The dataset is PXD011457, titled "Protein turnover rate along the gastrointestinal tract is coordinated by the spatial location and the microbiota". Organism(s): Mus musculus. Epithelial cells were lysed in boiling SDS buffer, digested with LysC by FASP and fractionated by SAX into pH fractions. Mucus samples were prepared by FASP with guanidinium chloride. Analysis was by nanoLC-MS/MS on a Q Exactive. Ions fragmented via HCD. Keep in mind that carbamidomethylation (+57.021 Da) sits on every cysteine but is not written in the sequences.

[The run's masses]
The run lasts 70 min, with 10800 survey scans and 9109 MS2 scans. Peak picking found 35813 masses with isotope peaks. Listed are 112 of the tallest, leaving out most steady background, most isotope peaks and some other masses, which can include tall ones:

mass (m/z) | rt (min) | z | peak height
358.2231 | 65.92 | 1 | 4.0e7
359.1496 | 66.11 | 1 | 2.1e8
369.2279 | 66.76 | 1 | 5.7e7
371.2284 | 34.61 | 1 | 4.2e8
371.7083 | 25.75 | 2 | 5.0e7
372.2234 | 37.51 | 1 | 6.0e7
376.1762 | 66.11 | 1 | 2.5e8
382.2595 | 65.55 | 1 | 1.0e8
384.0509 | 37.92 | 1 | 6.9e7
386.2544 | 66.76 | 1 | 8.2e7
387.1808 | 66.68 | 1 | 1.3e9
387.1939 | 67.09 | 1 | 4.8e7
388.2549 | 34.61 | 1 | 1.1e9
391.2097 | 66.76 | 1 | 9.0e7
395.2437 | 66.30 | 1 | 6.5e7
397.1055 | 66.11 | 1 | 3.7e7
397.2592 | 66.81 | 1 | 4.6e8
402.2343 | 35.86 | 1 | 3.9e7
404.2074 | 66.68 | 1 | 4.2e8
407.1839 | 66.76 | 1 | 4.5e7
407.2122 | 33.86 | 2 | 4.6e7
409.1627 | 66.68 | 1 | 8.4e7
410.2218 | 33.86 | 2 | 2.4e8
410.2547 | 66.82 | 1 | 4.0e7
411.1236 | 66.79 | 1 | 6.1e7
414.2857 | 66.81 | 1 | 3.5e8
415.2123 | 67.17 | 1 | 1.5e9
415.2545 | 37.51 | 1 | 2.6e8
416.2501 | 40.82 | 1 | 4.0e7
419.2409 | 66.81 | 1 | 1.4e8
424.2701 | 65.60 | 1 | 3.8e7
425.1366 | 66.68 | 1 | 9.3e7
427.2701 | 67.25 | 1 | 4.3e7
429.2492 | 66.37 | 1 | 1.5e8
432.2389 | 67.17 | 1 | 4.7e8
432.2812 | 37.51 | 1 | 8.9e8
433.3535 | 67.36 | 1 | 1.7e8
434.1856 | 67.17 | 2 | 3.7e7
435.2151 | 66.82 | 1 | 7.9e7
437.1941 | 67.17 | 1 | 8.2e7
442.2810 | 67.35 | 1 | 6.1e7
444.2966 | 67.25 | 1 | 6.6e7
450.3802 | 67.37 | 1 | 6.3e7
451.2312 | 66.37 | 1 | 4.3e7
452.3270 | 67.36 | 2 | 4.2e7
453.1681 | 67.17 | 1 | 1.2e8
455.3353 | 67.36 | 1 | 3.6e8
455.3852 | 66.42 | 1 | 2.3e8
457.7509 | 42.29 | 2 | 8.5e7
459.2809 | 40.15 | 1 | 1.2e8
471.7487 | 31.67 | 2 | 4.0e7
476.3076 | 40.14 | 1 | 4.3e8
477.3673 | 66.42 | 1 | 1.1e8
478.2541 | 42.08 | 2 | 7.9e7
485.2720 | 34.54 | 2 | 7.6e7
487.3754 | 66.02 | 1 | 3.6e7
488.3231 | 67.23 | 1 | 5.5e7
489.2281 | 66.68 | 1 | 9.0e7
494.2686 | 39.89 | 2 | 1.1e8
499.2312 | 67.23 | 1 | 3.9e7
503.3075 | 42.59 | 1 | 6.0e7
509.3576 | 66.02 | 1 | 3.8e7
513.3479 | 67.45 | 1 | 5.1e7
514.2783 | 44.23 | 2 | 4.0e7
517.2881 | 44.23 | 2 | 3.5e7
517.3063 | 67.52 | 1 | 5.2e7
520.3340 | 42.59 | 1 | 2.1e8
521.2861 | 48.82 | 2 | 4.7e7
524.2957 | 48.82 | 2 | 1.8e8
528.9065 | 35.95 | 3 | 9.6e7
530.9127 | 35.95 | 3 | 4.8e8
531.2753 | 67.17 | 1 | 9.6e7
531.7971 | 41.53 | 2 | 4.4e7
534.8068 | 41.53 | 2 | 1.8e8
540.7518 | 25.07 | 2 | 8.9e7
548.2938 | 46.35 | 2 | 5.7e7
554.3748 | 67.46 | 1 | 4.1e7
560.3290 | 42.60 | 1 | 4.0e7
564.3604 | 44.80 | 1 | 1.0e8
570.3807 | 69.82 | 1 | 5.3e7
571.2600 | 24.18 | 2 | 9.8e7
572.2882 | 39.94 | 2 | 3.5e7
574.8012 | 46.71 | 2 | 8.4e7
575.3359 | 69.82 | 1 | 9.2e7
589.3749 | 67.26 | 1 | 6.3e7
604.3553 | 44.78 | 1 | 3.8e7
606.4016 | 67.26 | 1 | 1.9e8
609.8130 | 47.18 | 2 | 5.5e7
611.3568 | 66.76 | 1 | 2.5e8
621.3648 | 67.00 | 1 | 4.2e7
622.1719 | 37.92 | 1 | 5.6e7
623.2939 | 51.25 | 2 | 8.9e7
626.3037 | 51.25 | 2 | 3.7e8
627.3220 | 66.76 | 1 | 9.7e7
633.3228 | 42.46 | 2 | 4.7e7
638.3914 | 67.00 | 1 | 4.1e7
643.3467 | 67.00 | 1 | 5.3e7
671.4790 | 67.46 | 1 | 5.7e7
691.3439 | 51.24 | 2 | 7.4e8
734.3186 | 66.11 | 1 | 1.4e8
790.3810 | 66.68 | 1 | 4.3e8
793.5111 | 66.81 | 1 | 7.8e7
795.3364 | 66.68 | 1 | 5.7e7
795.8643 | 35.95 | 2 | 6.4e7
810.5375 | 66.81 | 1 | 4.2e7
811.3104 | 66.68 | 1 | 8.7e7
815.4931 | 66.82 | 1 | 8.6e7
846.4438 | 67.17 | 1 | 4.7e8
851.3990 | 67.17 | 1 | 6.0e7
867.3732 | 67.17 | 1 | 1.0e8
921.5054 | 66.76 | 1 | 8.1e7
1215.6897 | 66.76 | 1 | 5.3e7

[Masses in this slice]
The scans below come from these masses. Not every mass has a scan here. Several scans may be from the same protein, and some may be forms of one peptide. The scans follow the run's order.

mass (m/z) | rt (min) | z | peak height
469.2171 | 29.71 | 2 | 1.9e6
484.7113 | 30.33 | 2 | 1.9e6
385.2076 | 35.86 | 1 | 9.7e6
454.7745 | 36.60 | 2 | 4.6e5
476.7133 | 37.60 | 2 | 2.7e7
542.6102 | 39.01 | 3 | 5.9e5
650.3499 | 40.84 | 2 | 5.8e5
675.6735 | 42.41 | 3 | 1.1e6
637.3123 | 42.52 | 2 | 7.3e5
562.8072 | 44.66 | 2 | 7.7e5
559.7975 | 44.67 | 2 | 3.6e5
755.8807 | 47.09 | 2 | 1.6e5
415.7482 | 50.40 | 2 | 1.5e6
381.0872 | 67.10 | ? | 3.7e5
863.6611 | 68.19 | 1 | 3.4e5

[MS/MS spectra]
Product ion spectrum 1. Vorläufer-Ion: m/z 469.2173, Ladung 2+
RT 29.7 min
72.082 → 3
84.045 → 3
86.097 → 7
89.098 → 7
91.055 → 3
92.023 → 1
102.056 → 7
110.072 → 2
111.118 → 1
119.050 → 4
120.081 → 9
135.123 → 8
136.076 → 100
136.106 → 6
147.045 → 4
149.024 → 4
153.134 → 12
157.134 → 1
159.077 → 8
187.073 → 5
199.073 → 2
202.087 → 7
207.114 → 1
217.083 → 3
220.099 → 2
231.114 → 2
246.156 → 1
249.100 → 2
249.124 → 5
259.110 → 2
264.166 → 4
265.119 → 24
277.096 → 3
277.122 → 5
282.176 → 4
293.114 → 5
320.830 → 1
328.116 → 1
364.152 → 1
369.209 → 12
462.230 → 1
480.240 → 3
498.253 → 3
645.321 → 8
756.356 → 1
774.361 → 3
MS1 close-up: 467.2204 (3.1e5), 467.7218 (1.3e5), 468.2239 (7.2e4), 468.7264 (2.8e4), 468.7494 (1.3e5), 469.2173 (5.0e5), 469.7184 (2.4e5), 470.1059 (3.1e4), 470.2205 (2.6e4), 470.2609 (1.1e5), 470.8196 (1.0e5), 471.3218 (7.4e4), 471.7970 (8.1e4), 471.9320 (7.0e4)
Peak assignments: 84.045 imm E-H2O | 102.056 imm E | 120.081 imm F | 135.123 y1-H2O | 136.076 imm Y | 136.106 y1-NH3 | 153.134 y1 | 199.073 ES-H2O internal | 217.083 ES internal | 264.166 y2-H2O | 265.119 a2 | 282.176 y2 | 293.114 b2 | 364.152 FES internal | 369.209 y3 | 480.240 y4-H2O | 498.253 y4 | 645.321 y5 | 756.356 y6-H2O | 774.361 y6
Best hit: YEFESEK[+6.0201]
Estimated probability: 99%
Alternatives: none in contention
Source protein: Gastrotropin (Fabp6, P51162)

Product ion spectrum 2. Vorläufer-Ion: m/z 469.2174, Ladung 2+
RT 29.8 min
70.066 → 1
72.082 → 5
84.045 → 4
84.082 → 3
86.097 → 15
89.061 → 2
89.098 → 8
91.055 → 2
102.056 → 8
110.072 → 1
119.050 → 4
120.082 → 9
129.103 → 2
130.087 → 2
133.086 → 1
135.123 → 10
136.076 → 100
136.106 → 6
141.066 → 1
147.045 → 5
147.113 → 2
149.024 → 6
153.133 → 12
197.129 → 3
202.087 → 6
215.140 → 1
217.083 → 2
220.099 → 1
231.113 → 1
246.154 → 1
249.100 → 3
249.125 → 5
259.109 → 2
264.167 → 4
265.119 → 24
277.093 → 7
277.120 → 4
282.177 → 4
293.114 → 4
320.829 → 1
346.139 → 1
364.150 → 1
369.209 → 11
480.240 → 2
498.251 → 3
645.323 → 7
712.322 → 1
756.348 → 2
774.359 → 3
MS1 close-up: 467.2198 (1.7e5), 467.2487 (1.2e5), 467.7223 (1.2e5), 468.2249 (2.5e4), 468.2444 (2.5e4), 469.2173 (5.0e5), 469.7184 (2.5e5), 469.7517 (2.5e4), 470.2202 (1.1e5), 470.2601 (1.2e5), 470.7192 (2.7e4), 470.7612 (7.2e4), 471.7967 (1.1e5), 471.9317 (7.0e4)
The same precursor as scan 1 and at about the same time. Recurring here: scan 1's b2, y1, y2, y3, y4, y5 and y6.
Peak assignments: 84.045 imm E-H2O | 102.056 imm E | 120.082 imm F | 135.123 y1-H2O | 136.076 imm Y | 136.106 y1-NH3 | 153.133 y1 | 217.083 ES internal | 249.125 EF-CO internal | 259.109 EF-H2O internal | 264.167 y2-H2O | 265.119 a2 | 277.120 EF internal | 282.177 y2 | 293.114 b2 | 346.139 FES-H2O internal | 364.150 FES internal | 369.209 y3 | 480.240 y4-H2O | 498.251 y4 | 645.323 y5 | 756.348 y6-H2O | 774.359 y6
Best hit: YEFESEK[+6.0201]
Estimated probability: 99%
Alternatives: none in contention
Source protein: Gastrotropin (Fabp6, P51162)

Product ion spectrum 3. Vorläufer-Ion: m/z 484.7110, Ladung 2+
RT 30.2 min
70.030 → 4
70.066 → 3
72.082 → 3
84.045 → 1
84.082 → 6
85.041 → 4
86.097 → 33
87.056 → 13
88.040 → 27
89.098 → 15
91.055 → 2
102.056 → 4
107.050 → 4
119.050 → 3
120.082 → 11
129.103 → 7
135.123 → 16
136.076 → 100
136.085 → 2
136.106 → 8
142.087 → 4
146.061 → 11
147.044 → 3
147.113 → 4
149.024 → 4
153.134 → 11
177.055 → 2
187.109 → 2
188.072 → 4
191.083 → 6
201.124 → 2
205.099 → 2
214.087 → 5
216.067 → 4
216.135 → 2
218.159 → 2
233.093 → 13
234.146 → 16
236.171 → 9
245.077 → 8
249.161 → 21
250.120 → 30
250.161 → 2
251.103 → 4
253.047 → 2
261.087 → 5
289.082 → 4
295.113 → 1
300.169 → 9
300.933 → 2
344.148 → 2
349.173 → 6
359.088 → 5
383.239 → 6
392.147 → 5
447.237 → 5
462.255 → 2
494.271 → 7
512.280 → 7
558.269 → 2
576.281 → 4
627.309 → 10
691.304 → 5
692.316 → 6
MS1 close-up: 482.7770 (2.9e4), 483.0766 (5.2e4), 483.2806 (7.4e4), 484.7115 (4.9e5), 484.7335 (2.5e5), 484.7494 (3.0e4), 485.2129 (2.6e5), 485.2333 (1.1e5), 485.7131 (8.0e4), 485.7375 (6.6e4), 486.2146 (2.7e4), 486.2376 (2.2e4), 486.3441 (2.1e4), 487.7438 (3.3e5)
Peak assignments: 84.045 imm E-H2O | 87.056 a1 | 88.040 imm D | 102.056 imm E | 120.082 imm F | 135.123 y1-H2O | 136.076 imm Y | 136.106 y1-NH3 | 153.134 y1 | 236.171 y2-CH4SO | 250.120 a2 | 261.087 b2-NH3 | 300.169 y2 | 383.239 y3-CH4SO | 392.147 DEF internal | 447.237 y3 | 512.280 y4-CH4SO | 558.269 y4-H2O | 576.281 y4 | 627.309 y5-CH4SO | 691.304 y5
Best hit: NYDEFM[+15.9949]K[+6.0201]
Estimated probability: 90%
Alternatives: none in contention
Source protein: Gastrotropin (Fabp6, P51162)

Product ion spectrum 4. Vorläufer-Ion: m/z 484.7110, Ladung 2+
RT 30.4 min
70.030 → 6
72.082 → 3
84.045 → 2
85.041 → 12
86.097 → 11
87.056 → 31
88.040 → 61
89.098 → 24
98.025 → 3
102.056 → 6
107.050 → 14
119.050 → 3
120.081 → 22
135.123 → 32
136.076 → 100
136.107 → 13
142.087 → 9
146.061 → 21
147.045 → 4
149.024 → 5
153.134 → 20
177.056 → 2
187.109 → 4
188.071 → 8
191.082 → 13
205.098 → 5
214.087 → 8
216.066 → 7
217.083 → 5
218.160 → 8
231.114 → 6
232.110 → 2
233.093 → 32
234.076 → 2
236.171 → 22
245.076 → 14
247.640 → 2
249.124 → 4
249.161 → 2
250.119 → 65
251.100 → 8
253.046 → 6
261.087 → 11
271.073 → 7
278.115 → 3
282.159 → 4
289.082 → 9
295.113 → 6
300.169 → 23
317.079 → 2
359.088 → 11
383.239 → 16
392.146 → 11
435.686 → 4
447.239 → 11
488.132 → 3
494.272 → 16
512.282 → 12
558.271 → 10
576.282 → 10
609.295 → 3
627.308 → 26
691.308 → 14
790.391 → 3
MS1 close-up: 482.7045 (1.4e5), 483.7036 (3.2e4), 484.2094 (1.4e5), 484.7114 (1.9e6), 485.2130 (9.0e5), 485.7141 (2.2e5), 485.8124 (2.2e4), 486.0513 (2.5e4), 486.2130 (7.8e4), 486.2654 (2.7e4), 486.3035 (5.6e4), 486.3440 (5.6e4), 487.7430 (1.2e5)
The same precursor as scan 3 and at about the same time. Recurring here: scan 3's y1, y2, y3, y4 and y5.
Peak assignments: 84.045 imm E-H2O | 87.056 a1 | 88.040 imm D | 102.056 imm E | 120.081 imm F | 135.123 y1-H2O | 136.076 imm Y | 136.107 y1-NH3 | 153.134 y1 | 236.171 y2-CH4SO | 250.119 a2 | 261.087 b2-NH3 | 278.115 b2 | 282.159 y2-H2O | 300.169 y2 | 383.239 y3-CH4SO | 392.146 DEF internal | 447.239 y3 | 512.282 y4-CH4SO | 558.271 y4-H2O | 576.282 y4 | 627.308 y5-CH4SO | 691.308 y5
Best hit: NYDEFM[+15.9949]K[+6.0201]
Estimated probability: 99%
Alternatives: none in contention
Source protein: Gastrotropin (Fabp6, P51162)

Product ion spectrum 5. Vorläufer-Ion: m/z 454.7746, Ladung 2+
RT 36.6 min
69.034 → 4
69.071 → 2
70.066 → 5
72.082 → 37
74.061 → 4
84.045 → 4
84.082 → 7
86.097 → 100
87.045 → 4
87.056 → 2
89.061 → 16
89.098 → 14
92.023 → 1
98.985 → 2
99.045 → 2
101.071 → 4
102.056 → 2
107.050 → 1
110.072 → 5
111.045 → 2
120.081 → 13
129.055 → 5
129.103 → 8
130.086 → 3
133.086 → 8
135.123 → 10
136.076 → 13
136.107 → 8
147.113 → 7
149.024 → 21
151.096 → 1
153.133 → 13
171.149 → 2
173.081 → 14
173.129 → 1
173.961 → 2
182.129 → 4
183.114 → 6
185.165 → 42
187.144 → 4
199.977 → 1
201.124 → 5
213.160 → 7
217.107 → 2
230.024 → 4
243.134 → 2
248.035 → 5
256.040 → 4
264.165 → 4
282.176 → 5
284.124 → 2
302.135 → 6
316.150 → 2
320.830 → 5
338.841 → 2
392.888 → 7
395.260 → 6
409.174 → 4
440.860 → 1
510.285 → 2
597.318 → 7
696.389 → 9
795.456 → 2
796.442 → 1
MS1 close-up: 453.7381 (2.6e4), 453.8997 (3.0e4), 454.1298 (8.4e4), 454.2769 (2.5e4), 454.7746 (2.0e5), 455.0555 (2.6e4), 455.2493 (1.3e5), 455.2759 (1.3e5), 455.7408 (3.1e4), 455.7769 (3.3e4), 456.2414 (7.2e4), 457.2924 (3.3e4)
Peak assignments: 72.082 imm V | 84.045 imm E-H2O | 86.097 imm L/I | 102.056 imm E | 135.123 y1-H2O | 136.107 y1-NH3 | 153.133 y1 | 185.165 a2 | 213.160 b2 | 243.134 LE internal | 264.165 y2-H2O | 282.176 y2 | 284.124 VSD-H2O internal | 302.135 VSD internal | 316.150 SDL internal | 395.260 y3 | 510.285 y4 | 597.318 y5 | 696.389 y6 | 795.456 y7
Best hit: LVVSDLEK[+6.0201]
Estimated probability: 99%
Alternatives: none in contention
Source protein: Sucrase-isomaltase, intestinal (Mgam2-ps, A0A571BDS5)

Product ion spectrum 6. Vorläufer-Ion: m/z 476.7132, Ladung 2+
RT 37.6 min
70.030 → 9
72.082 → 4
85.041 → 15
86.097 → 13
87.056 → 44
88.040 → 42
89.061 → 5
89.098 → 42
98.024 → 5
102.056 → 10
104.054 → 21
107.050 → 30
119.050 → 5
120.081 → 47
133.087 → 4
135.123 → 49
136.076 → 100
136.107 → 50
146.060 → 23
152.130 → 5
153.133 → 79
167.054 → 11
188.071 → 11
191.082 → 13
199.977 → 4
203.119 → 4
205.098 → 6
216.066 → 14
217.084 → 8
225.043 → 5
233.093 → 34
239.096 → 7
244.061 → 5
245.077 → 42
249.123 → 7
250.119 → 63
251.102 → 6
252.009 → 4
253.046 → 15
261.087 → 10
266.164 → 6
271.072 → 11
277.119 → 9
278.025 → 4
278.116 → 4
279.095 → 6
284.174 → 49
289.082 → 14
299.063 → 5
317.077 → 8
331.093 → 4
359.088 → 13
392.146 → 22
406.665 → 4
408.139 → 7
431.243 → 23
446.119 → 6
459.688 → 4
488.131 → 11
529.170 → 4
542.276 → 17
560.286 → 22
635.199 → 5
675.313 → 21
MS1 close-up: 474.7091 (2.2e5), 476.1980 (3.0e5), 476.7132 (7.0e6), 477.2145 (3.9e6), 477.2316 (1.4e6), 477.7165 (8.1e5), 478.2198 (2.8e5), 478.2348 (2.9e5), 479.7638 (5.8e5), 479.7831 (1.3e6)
Compared with scan 3, this peptide measures about 16.00 Da lighter. Shared peaks include that scan's y1. Moved by the same mass: scan 3's y2 to 284.174, y3 to 431.243, y4 to 560.286, y5 to 675.313.
Peak assignments: 87.056 a1 | 88.040 imm D | 102.056 imm E | 104.054 imm M | 120.081 imm F | 135.123 y1-H2O | 136.076 imm Y | 136.107 y1-NH3 | 153.133 y1 | 217.084 DE-CO internal | 245.077 DE internal | 249.123 EF-CO internal | 250.119 a2 | 261.087 b2-NH3 | 266.164 y2-H2O | 277.119 EF internal | 278.116 b2 | 284.174 y2 | 392.146 DEF internal | 408.139 YDE internal | 431.243 y3 | 542.276 y4-H2O | 560.286 y4 | 675.313 y5
Best hit: NYDEFMK[+6.0201]
Estimated probability: 99%
Alternatives: none in contention
Source protein: Gastrotropin (Fabp6, P51162)

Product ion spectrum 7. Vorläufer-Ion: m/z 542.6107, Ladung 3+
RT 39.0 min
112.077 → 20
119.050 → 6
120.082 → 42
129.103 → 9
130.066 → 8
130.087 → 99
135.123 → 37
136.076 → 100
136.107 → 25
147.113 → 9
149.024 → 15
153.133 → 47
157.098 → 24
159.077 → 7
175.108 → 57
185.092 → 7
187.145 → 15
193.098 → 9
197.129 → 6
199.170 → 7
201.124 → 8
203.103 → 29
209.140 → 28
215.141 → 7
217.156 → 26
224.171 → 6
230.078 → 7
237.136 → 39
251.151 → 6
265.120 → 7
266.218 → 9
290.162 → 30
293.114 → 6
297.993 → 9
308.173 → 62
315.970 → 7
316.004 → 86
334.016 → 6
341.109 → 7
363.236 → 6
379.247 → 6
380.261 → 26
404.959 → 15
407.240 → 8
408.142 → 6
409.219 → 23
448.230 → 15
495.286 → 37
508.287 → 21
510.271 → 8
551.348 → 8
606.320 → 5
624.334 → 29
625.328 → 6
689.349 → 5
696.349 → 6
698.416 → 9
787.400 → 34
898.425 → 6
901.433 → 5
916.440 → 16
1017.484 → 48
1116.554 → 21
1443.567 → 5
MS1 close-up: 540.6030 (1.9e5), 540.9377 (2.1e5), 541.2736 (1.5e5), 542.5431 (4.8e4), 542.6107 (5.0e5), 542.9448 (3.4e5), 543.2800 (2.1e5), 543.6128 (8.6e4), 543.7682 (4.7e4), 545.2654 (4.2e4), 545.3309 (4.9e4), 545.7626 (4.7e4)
Peak assignments: 135.123 y1-H2O | 136.076 imm Y | 136.107 y1-NH3 | 153.133 y1 | 175.108 a2 | 185.092 b2-H2O | 203.103 b2 | 266.218 y2 | 308.173 GLH internal | 363.236 y3-NH3 | 380.261 y3 | 407.240 GLHV internal | 408.142 YED internal | 409.219 TGLH internal | 495.286 y4 | 510.271 b5 | 606.320 y5-H2O | 624.334 y5 | 787.400 y6 | 898.425 y7-H2O | 916.440 y7 | 1017.484 y8 | 1116.554 y9
Best hit: TTGLHVTEYEDNLK[+6.0201]
Estimated probability: 99%
Alternatives: none in contention
Source protein: Electron transfer flavoprotein-ubiquinone oxidoreductase, mitochondrial (Etfdh, Q921G7)

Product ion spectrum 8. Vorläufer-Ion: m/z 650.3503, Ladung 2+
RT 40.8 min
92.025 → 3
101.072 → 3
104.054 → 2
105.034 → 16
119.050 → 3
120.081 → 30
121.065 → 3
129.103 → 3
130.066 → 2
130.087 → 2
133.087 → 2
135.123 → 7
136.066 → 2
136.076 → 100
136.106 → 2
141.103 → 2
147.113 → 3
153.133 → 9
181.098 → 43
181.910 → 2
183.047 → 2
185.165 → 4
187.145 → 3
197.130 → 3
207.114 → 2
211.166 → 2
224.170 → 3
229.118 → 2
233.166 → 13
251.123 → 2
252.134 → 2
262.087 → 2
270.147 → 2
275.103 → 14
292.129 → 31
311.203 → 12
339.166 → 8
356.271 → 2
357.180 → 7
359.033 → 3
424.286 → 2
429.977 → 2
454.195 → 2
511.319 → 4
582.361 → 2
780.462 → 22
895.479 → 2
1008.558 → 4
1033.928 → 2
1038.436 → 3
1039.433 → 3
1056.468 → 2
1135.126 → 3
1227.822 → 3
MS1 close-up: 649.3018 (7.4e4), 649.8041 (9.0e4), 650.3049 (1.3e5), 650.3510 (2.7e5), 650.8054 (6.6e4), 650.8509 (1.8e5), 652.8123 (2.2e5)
Peak assignments: 101.072 imm Q | 135.123 y1-H2O | 136.076 imm Y | 136.106 y1-NH3 | 153.133 y1 | 224.170 y2 | 229.118 LD internal | 252.134 PTA-H2O internal | 270.147 PTA internal | 275.103 b2-NH3 | 292.129 b2 | 311.203 y3 | 357.180 QLD internal | 424.286 y4 | 511.319 y5 | 582.361 y6 | 780.462 y8 | 895.479 y9 | 1008.558 y10
Best hit: YQLDPTASISAK[+6.0201]
Estimated probability: 99%
Alternatives: none in contention
Source protein: Non-selective voltage-gated ion channel VDAC2 (Vdac2, Q60930)

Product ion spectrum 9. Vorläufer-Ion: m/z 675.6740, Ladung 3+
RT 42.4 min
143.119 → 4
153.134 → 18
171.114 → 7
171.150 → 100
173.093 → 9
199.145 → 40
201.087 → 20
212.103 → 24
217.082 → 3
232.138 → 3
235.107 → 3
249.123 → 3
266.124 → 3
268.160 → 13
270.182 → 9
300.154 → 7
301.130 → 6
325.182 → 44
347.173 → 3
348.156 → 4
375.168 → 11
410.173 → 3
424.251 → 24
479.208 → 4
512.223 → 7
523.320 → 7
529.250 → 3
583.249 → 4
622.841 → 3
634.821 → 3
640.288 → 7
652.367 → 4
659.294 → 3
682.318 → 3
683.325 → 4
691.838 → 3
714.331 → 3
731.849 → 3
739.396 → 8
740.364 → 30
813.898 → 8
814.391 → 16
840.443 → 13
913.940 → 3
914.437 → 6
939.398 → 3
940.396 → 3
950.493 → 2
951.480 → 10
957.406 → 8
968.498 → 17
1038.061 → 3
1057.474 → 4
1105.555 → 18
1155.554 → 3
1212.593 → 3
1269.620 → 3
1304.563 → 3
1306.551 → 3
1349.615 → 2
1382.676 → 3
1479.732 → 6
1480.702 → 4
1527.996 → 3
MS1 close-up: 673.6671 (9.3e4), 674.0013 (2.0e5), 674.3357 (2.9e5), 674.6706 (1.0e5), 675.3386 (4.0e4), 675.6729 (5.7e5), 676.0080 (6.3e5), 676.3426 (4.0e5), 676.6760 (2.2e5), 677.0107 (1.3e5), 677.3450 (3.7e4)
Peak assignments: 143.119 VA-CO internal | 153.134 y1 | 171.114 VA internal | 171.150 a2 | 173.093 AE-CO internal | 199.145 b2 | 201.087 AE internal | 212.103 PN internal | 217.082 SE internal | 266.124 HQ internal | 268.160 y2 | 270.182 b3 | 300.154 VAE internal | 301.130 YH internal | 325.182 y3 | 348.156 AEF internal | 375.168 PNY internal | 424.251 y4 | 512.223 PNYH internal | 523.320 y5 | 634.821 y11++ | 640.288 PNYHQ internal | 652.367 y6 | 683.325 y12-NH3++ | 691.838 y12++ | 731.849 y13-NH3++ | 739.396 y7 | 740.364 y13++ | 813.898 y14++ | 840.443 y8 | 913.940 y16++ | 914.437 y16++ 13C | 950.493 y9-H2O | 951.480 y9-NH3 | 968.498 y9 | 1105.555 y10 | 1382.676 y12 | 1479.732 y13
Best hit: VVAEFPNYHQTSEVVGDK[+6.0201]
Estimated probability: 99%
Alternatives: none in contention
Source protein: Gastrotropin (Fabp6, P51162)

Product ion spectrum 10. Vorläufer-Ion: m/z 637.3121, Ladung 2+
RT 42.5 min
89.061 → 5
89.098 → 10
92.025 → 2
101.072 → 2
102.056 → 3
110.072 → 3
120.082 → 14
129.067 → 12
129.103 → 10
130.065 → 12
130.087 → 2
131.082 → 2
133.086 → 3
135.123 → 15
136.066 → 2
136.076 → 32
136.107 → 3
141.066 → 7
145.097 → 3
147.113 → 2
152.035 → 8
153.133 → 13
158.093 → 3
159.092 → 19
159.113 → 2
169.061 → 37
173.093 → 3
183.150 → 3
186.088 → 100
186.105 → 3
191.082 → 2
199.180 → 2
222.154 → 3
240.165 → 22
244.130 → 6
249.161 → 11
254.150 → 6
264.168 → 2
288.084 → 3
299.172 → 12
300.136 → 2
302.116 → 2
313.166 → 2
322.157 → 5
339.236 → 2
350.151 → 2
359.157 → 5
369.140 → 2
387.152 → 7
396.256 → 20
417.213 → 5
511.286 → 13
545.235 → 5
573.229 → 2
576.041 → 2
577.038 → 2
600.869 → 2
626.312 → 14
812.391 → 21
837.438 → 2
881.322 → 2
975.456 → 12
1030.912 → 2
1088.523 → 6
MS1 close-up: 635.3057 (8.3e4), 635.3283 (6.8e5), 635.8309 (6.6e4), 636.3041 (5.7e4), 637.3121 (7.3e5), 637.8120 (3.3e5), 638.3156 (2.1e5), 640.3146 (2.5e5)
Peak assignments: 101.072 imm Q | 135.123 y1-H2O | 136.076 imm Y | 136.107 y1-NH3 | 153.133 y1 | 158.093 a2 | 159.092 imm W | 169.061 b2-NH3 | 186.088 b2 | 222.154 y2-H2O | 240.165 y2 | 244.130 GVS internal | 288.084 DDG internal | 299.172 b3 | 302.116 WD internal | 322.157 YW-CO internal | 339.236 y3 | 350.151 YW internal | 359.157 DGVS internal | 387.152 DDGV internal | 396.256 y4 | 511.286 y5 | 626.312 y6 | 812.391 y7 | 975.456 y8
Best hit: GQLYWDDGVSK[+6.0201]
Estimated probability: 99%
Alternatives: none in contention
Source protein: Sucrase-isomaltase, intestinal (Mgam2-ps, A0A571BDS5)

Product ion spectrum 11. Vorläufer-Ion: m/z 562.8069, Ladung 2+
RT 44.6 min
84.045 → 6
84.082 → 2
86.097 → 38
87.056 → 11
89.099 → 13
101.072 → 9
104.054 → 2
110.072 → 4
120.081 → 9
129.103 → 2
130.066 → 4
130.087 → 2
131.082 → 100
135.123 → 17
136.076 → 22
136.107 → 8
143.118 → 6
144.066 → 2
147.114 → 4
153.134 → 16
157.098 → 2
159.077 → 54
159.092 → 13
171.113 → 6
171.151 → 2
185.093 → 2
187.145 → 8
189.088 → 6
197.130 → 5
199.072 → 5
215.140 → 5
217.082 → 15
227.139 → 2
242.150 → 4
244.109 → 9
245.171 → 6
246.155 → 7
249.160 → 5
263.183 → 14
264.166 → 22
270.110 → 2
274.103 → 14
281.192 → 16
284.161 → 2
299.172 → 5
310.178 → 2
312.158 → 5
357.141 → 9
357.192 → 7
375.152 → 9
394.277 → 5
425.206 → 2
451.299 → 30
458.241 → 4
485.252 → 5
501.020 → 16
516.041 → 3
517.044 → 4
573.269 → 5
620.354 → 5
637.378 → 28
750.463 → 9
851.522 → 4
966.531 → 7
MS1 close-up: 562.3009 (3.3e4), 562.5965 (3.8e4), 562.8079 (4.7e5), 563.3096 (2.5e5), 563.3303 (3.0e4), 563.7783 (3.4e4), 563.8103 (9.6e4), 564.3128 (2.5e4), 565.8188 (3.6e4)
Peak assignments: 84.045 imm Q-NH3 | 86.097 imm L/I | 101.072 imm Q | 131.082 a2 | 135.123 y1-H2O | 136.107 y1-NH3 | 143.118 GI-CO internal | 153.134 y1 | 159.077 b2 | 159.092 imm W | 171.113 GI internal | 187.145 TL-CO internal | 189.088 DT-CO internal | 197.130 TL-H2O internal | 199.072 DT-H2O internal | 215.140 TL internal | 217.082 DT internal | 242.150 IQ internal | 244.109 WG internal | 263.183 y2-H2O | 264.166 y2-NH3 | 274.103 b3 | 281.192 y2 | 299.172 GIQ internal | 357.141 b4-H2O | 357.192 LWG internal | 375.152 b4 | 394.277 y3 | 451.299 y4 | 458.241 TLWG internal | 485.252 WGIQ internal | 620.354 y5-NH3 | 637.378 y5 | 750.463 y6 | 966.531 y8
Best hit: SADTLWGIQK[+6.0201]
Estimated probability: 99%
Alternatives: none in contention
Source protein: L-lactate dehydrogenase A chain (Ldha, P06151)

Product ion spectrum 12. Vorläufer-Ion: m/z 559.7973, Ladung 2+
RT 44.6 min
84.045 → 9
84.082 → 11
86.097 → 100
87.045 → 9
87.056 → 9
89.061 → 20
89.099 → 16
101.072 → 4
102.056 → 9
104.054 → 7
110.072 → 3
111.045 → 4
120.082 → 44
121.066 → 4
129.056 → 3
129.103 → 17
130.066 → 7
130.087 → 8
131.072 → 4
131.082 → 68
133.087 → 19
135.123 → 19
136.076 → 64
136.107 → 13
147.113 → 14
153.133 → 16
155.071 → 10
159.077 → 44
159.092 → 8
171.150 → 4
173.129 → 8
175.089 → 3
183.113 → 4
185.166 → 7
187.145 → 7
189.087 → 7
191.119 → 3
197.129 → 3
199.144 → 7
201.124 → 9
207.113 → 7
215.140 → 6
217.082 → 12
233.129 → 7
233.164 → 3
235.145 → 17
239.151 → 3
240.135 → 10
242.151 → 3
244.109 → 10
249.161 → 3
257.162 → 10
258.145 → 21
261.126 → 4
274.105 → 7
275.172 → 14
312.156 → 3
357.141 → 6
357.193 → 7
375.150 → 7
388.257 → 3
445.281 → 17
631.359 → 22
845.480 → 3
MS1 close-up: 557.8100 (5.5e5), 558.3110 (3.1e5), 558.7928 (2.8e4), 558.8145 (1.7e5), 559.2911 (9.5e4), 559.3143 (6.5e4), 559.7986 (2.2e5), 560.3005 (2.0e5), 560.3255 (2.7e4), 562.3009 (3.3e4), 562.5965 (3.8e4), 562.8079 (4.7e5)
Relative to scan 11, the neutral mass is about 6.02 Da lighter. The peaks in common include scan 11's b2, b3 and b4. Moved by the same mass: scan 11's y1 to 147.113, y2 to 275.172, y3 to 388.257, y4 to 445.281, y5 to 631.359.
Peak assignments: 84.045 imm Q-NH3 | 84.082 imm K-NH3 | 86.097 imm L/I | 101.072 imm Q | 129.103 y1-H2O | 130.087 y1-NH3 | 131.082 a2 | 147.113 y1 | 159.077 b2 | 159.092 imm W | 187.145 TL-CO internal | 189.087 DT-CO internal | 197.129 TL-H2O internal | 215.140 TL internal | 217.082 DT internal | 242.151 IQ internal | 244.109 WG internal | 257.162 y2-H2O | 258.145 y2-NH3 | 274.105 b3 | 275.172 y2 | 357.141 b4-H2O | 357.193 LWG internal | 375.150 b4 | 388.257 y3 | 445.281 y4 | 631.359 y5 | 845.480 y7
Best hit: SADTLWGIQK
Estimated probability: 99%
Alternatives: none in contention
Source protein: L-lactate dehydrogenase A chain (Ldha, P06151)

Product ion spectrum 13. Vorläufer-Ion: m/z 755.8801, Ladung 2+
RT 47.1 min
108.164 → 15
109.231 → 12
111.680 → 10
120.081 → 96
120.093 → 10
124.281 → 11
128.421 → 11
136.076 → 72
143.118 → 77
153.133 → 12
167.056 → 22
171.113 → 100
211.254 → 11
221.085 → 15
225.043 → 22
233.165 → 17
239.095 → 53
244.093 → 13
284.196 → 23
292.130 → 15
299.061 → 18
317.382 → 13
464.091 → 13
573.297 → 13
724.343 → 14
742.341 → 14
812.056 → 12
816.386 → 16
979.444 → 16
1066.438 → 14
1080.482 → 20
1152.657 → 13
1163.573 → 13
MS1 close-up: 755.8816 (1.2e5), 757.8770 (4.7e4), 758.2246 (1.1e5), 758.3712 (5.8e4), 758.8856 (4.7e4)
Peak assignments: 120.081 imm F | 136.076 imm Y | 143.118 a2 | 153.133 y1 | 171.113 b2 | 244.093 DQ internal | 284.196 b3 | 292.130 QY internal | 573.297 y4 | 816.386 y6 | 979.444 y7 | 1080.482 y8
Best hit: AVLFTYDQYQEK[+6.0201]
Estimated probability: 99%
Alternatives: none in contention
Source protein: Adiponectin (Adipoq, Q60994)

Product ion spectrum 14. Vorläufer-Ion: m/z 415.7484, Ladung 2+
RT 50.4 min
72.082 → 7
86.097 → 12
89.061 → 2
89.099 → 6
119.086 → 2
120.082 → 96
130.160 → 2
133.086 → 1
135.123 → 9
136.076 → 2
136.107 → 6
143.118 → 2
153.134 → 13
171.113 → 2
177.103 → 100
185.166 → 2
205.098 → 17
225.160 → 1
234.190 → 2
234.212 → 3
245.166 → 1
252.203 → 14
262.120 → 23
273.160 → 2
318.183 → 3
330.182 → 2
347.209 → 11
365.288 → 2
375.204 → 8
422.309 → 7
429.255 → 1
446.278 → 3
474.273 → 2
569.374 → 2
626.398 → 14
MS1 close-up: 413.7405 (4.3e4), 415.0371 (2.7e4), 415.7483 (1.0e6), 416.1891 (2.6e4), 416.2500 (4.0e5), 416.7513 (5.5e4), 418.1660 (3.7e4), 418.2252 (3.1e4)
Peak assignments: 72.082 imm V | 86.097 imm L/I | 120.082 imm F | 135.123 y1-H2O | 136.107 y1-NH3 | 143.118 GL-CO internal | 153.134 y1 | 171.113 GL internal | 177.103 a2 | 205.098 b2 | 234.190 y2-H2O | 252.203 y2 | 262.120 b3 | 318.183 FGL internal | 365.288 y3 | 375.204 GFGL internal | 422.309 y4 | 569.374 y5 | 626.398 y6
Best hit: GFGFGLVK[+6.0201]
Estimated probability: 99%
Alternatives: none in contention
Source protein: Non-selective voltage-gated ion channel VDAC2 (Vdac2, Q60930)

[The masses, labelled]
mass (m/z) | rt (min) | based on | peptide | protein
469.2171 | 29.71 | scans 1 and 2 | YEFESEK[+6.0201] | Fabp6
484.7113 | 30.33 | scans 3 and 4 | NYDEFM[+15.9949]K[+6.0201] | Fabp6
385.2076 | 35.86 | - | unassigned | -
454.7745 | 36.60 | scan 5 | LVVSDLEK[+6.0201] | Mgam2-ps
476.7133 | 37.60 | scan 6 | NYDEFMK[+6.0201] | Fabp6
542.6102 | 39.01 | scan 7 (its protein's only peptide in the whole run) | TTGLHVTEYEDNLK[+6.0201] | Etfdh (rests on one peptide)
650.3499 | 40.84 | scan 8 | YQLDPTASISAK[+6.0201] | Vdac2
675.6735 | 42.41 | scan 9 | VVAEFPNYHQTSEVVGDK[+6.0201] | Fabp6
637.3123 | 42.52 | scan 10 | GQLYWDDGVSK[+6.0201] | Mgam2-ps
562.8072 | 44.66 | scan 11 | SADTLWGIQK[+6.0201] | Ldha
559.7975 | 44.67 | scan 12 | SADTLWGIQK | Ldha
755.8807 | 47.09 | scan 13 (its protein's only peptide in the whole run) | AVLFTYDQYQEK[+6.0201] | Adipoq (rests on one peptide)
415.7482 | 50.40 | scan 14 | GFGFGLVK[+6.0201] | Vdac2
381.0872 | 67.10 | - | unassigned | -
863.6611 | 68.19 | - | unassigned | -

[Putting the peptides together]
- Scans 1, 2, 3, 4, 6 and 9: 3 peptides of Gastrotropin (Fabp6, P51162). These scans cover residues 7-20 and 91-108 of its 128 residues.
- Scans 5 and 10: 2 peptides of Sucrase-isomaltase, intestinal (Mgam2-ps, A0A571BDS5). These scans cover residues 803-813 and 908-915 of its 2379 residues.
- Scans 8 and 14: 2 peptides of Non-selective voltage-gated ion channel VDAC2 (Vdac2, Q60930). These scans cover residues 33-40 and 237-248 of its 295 residues.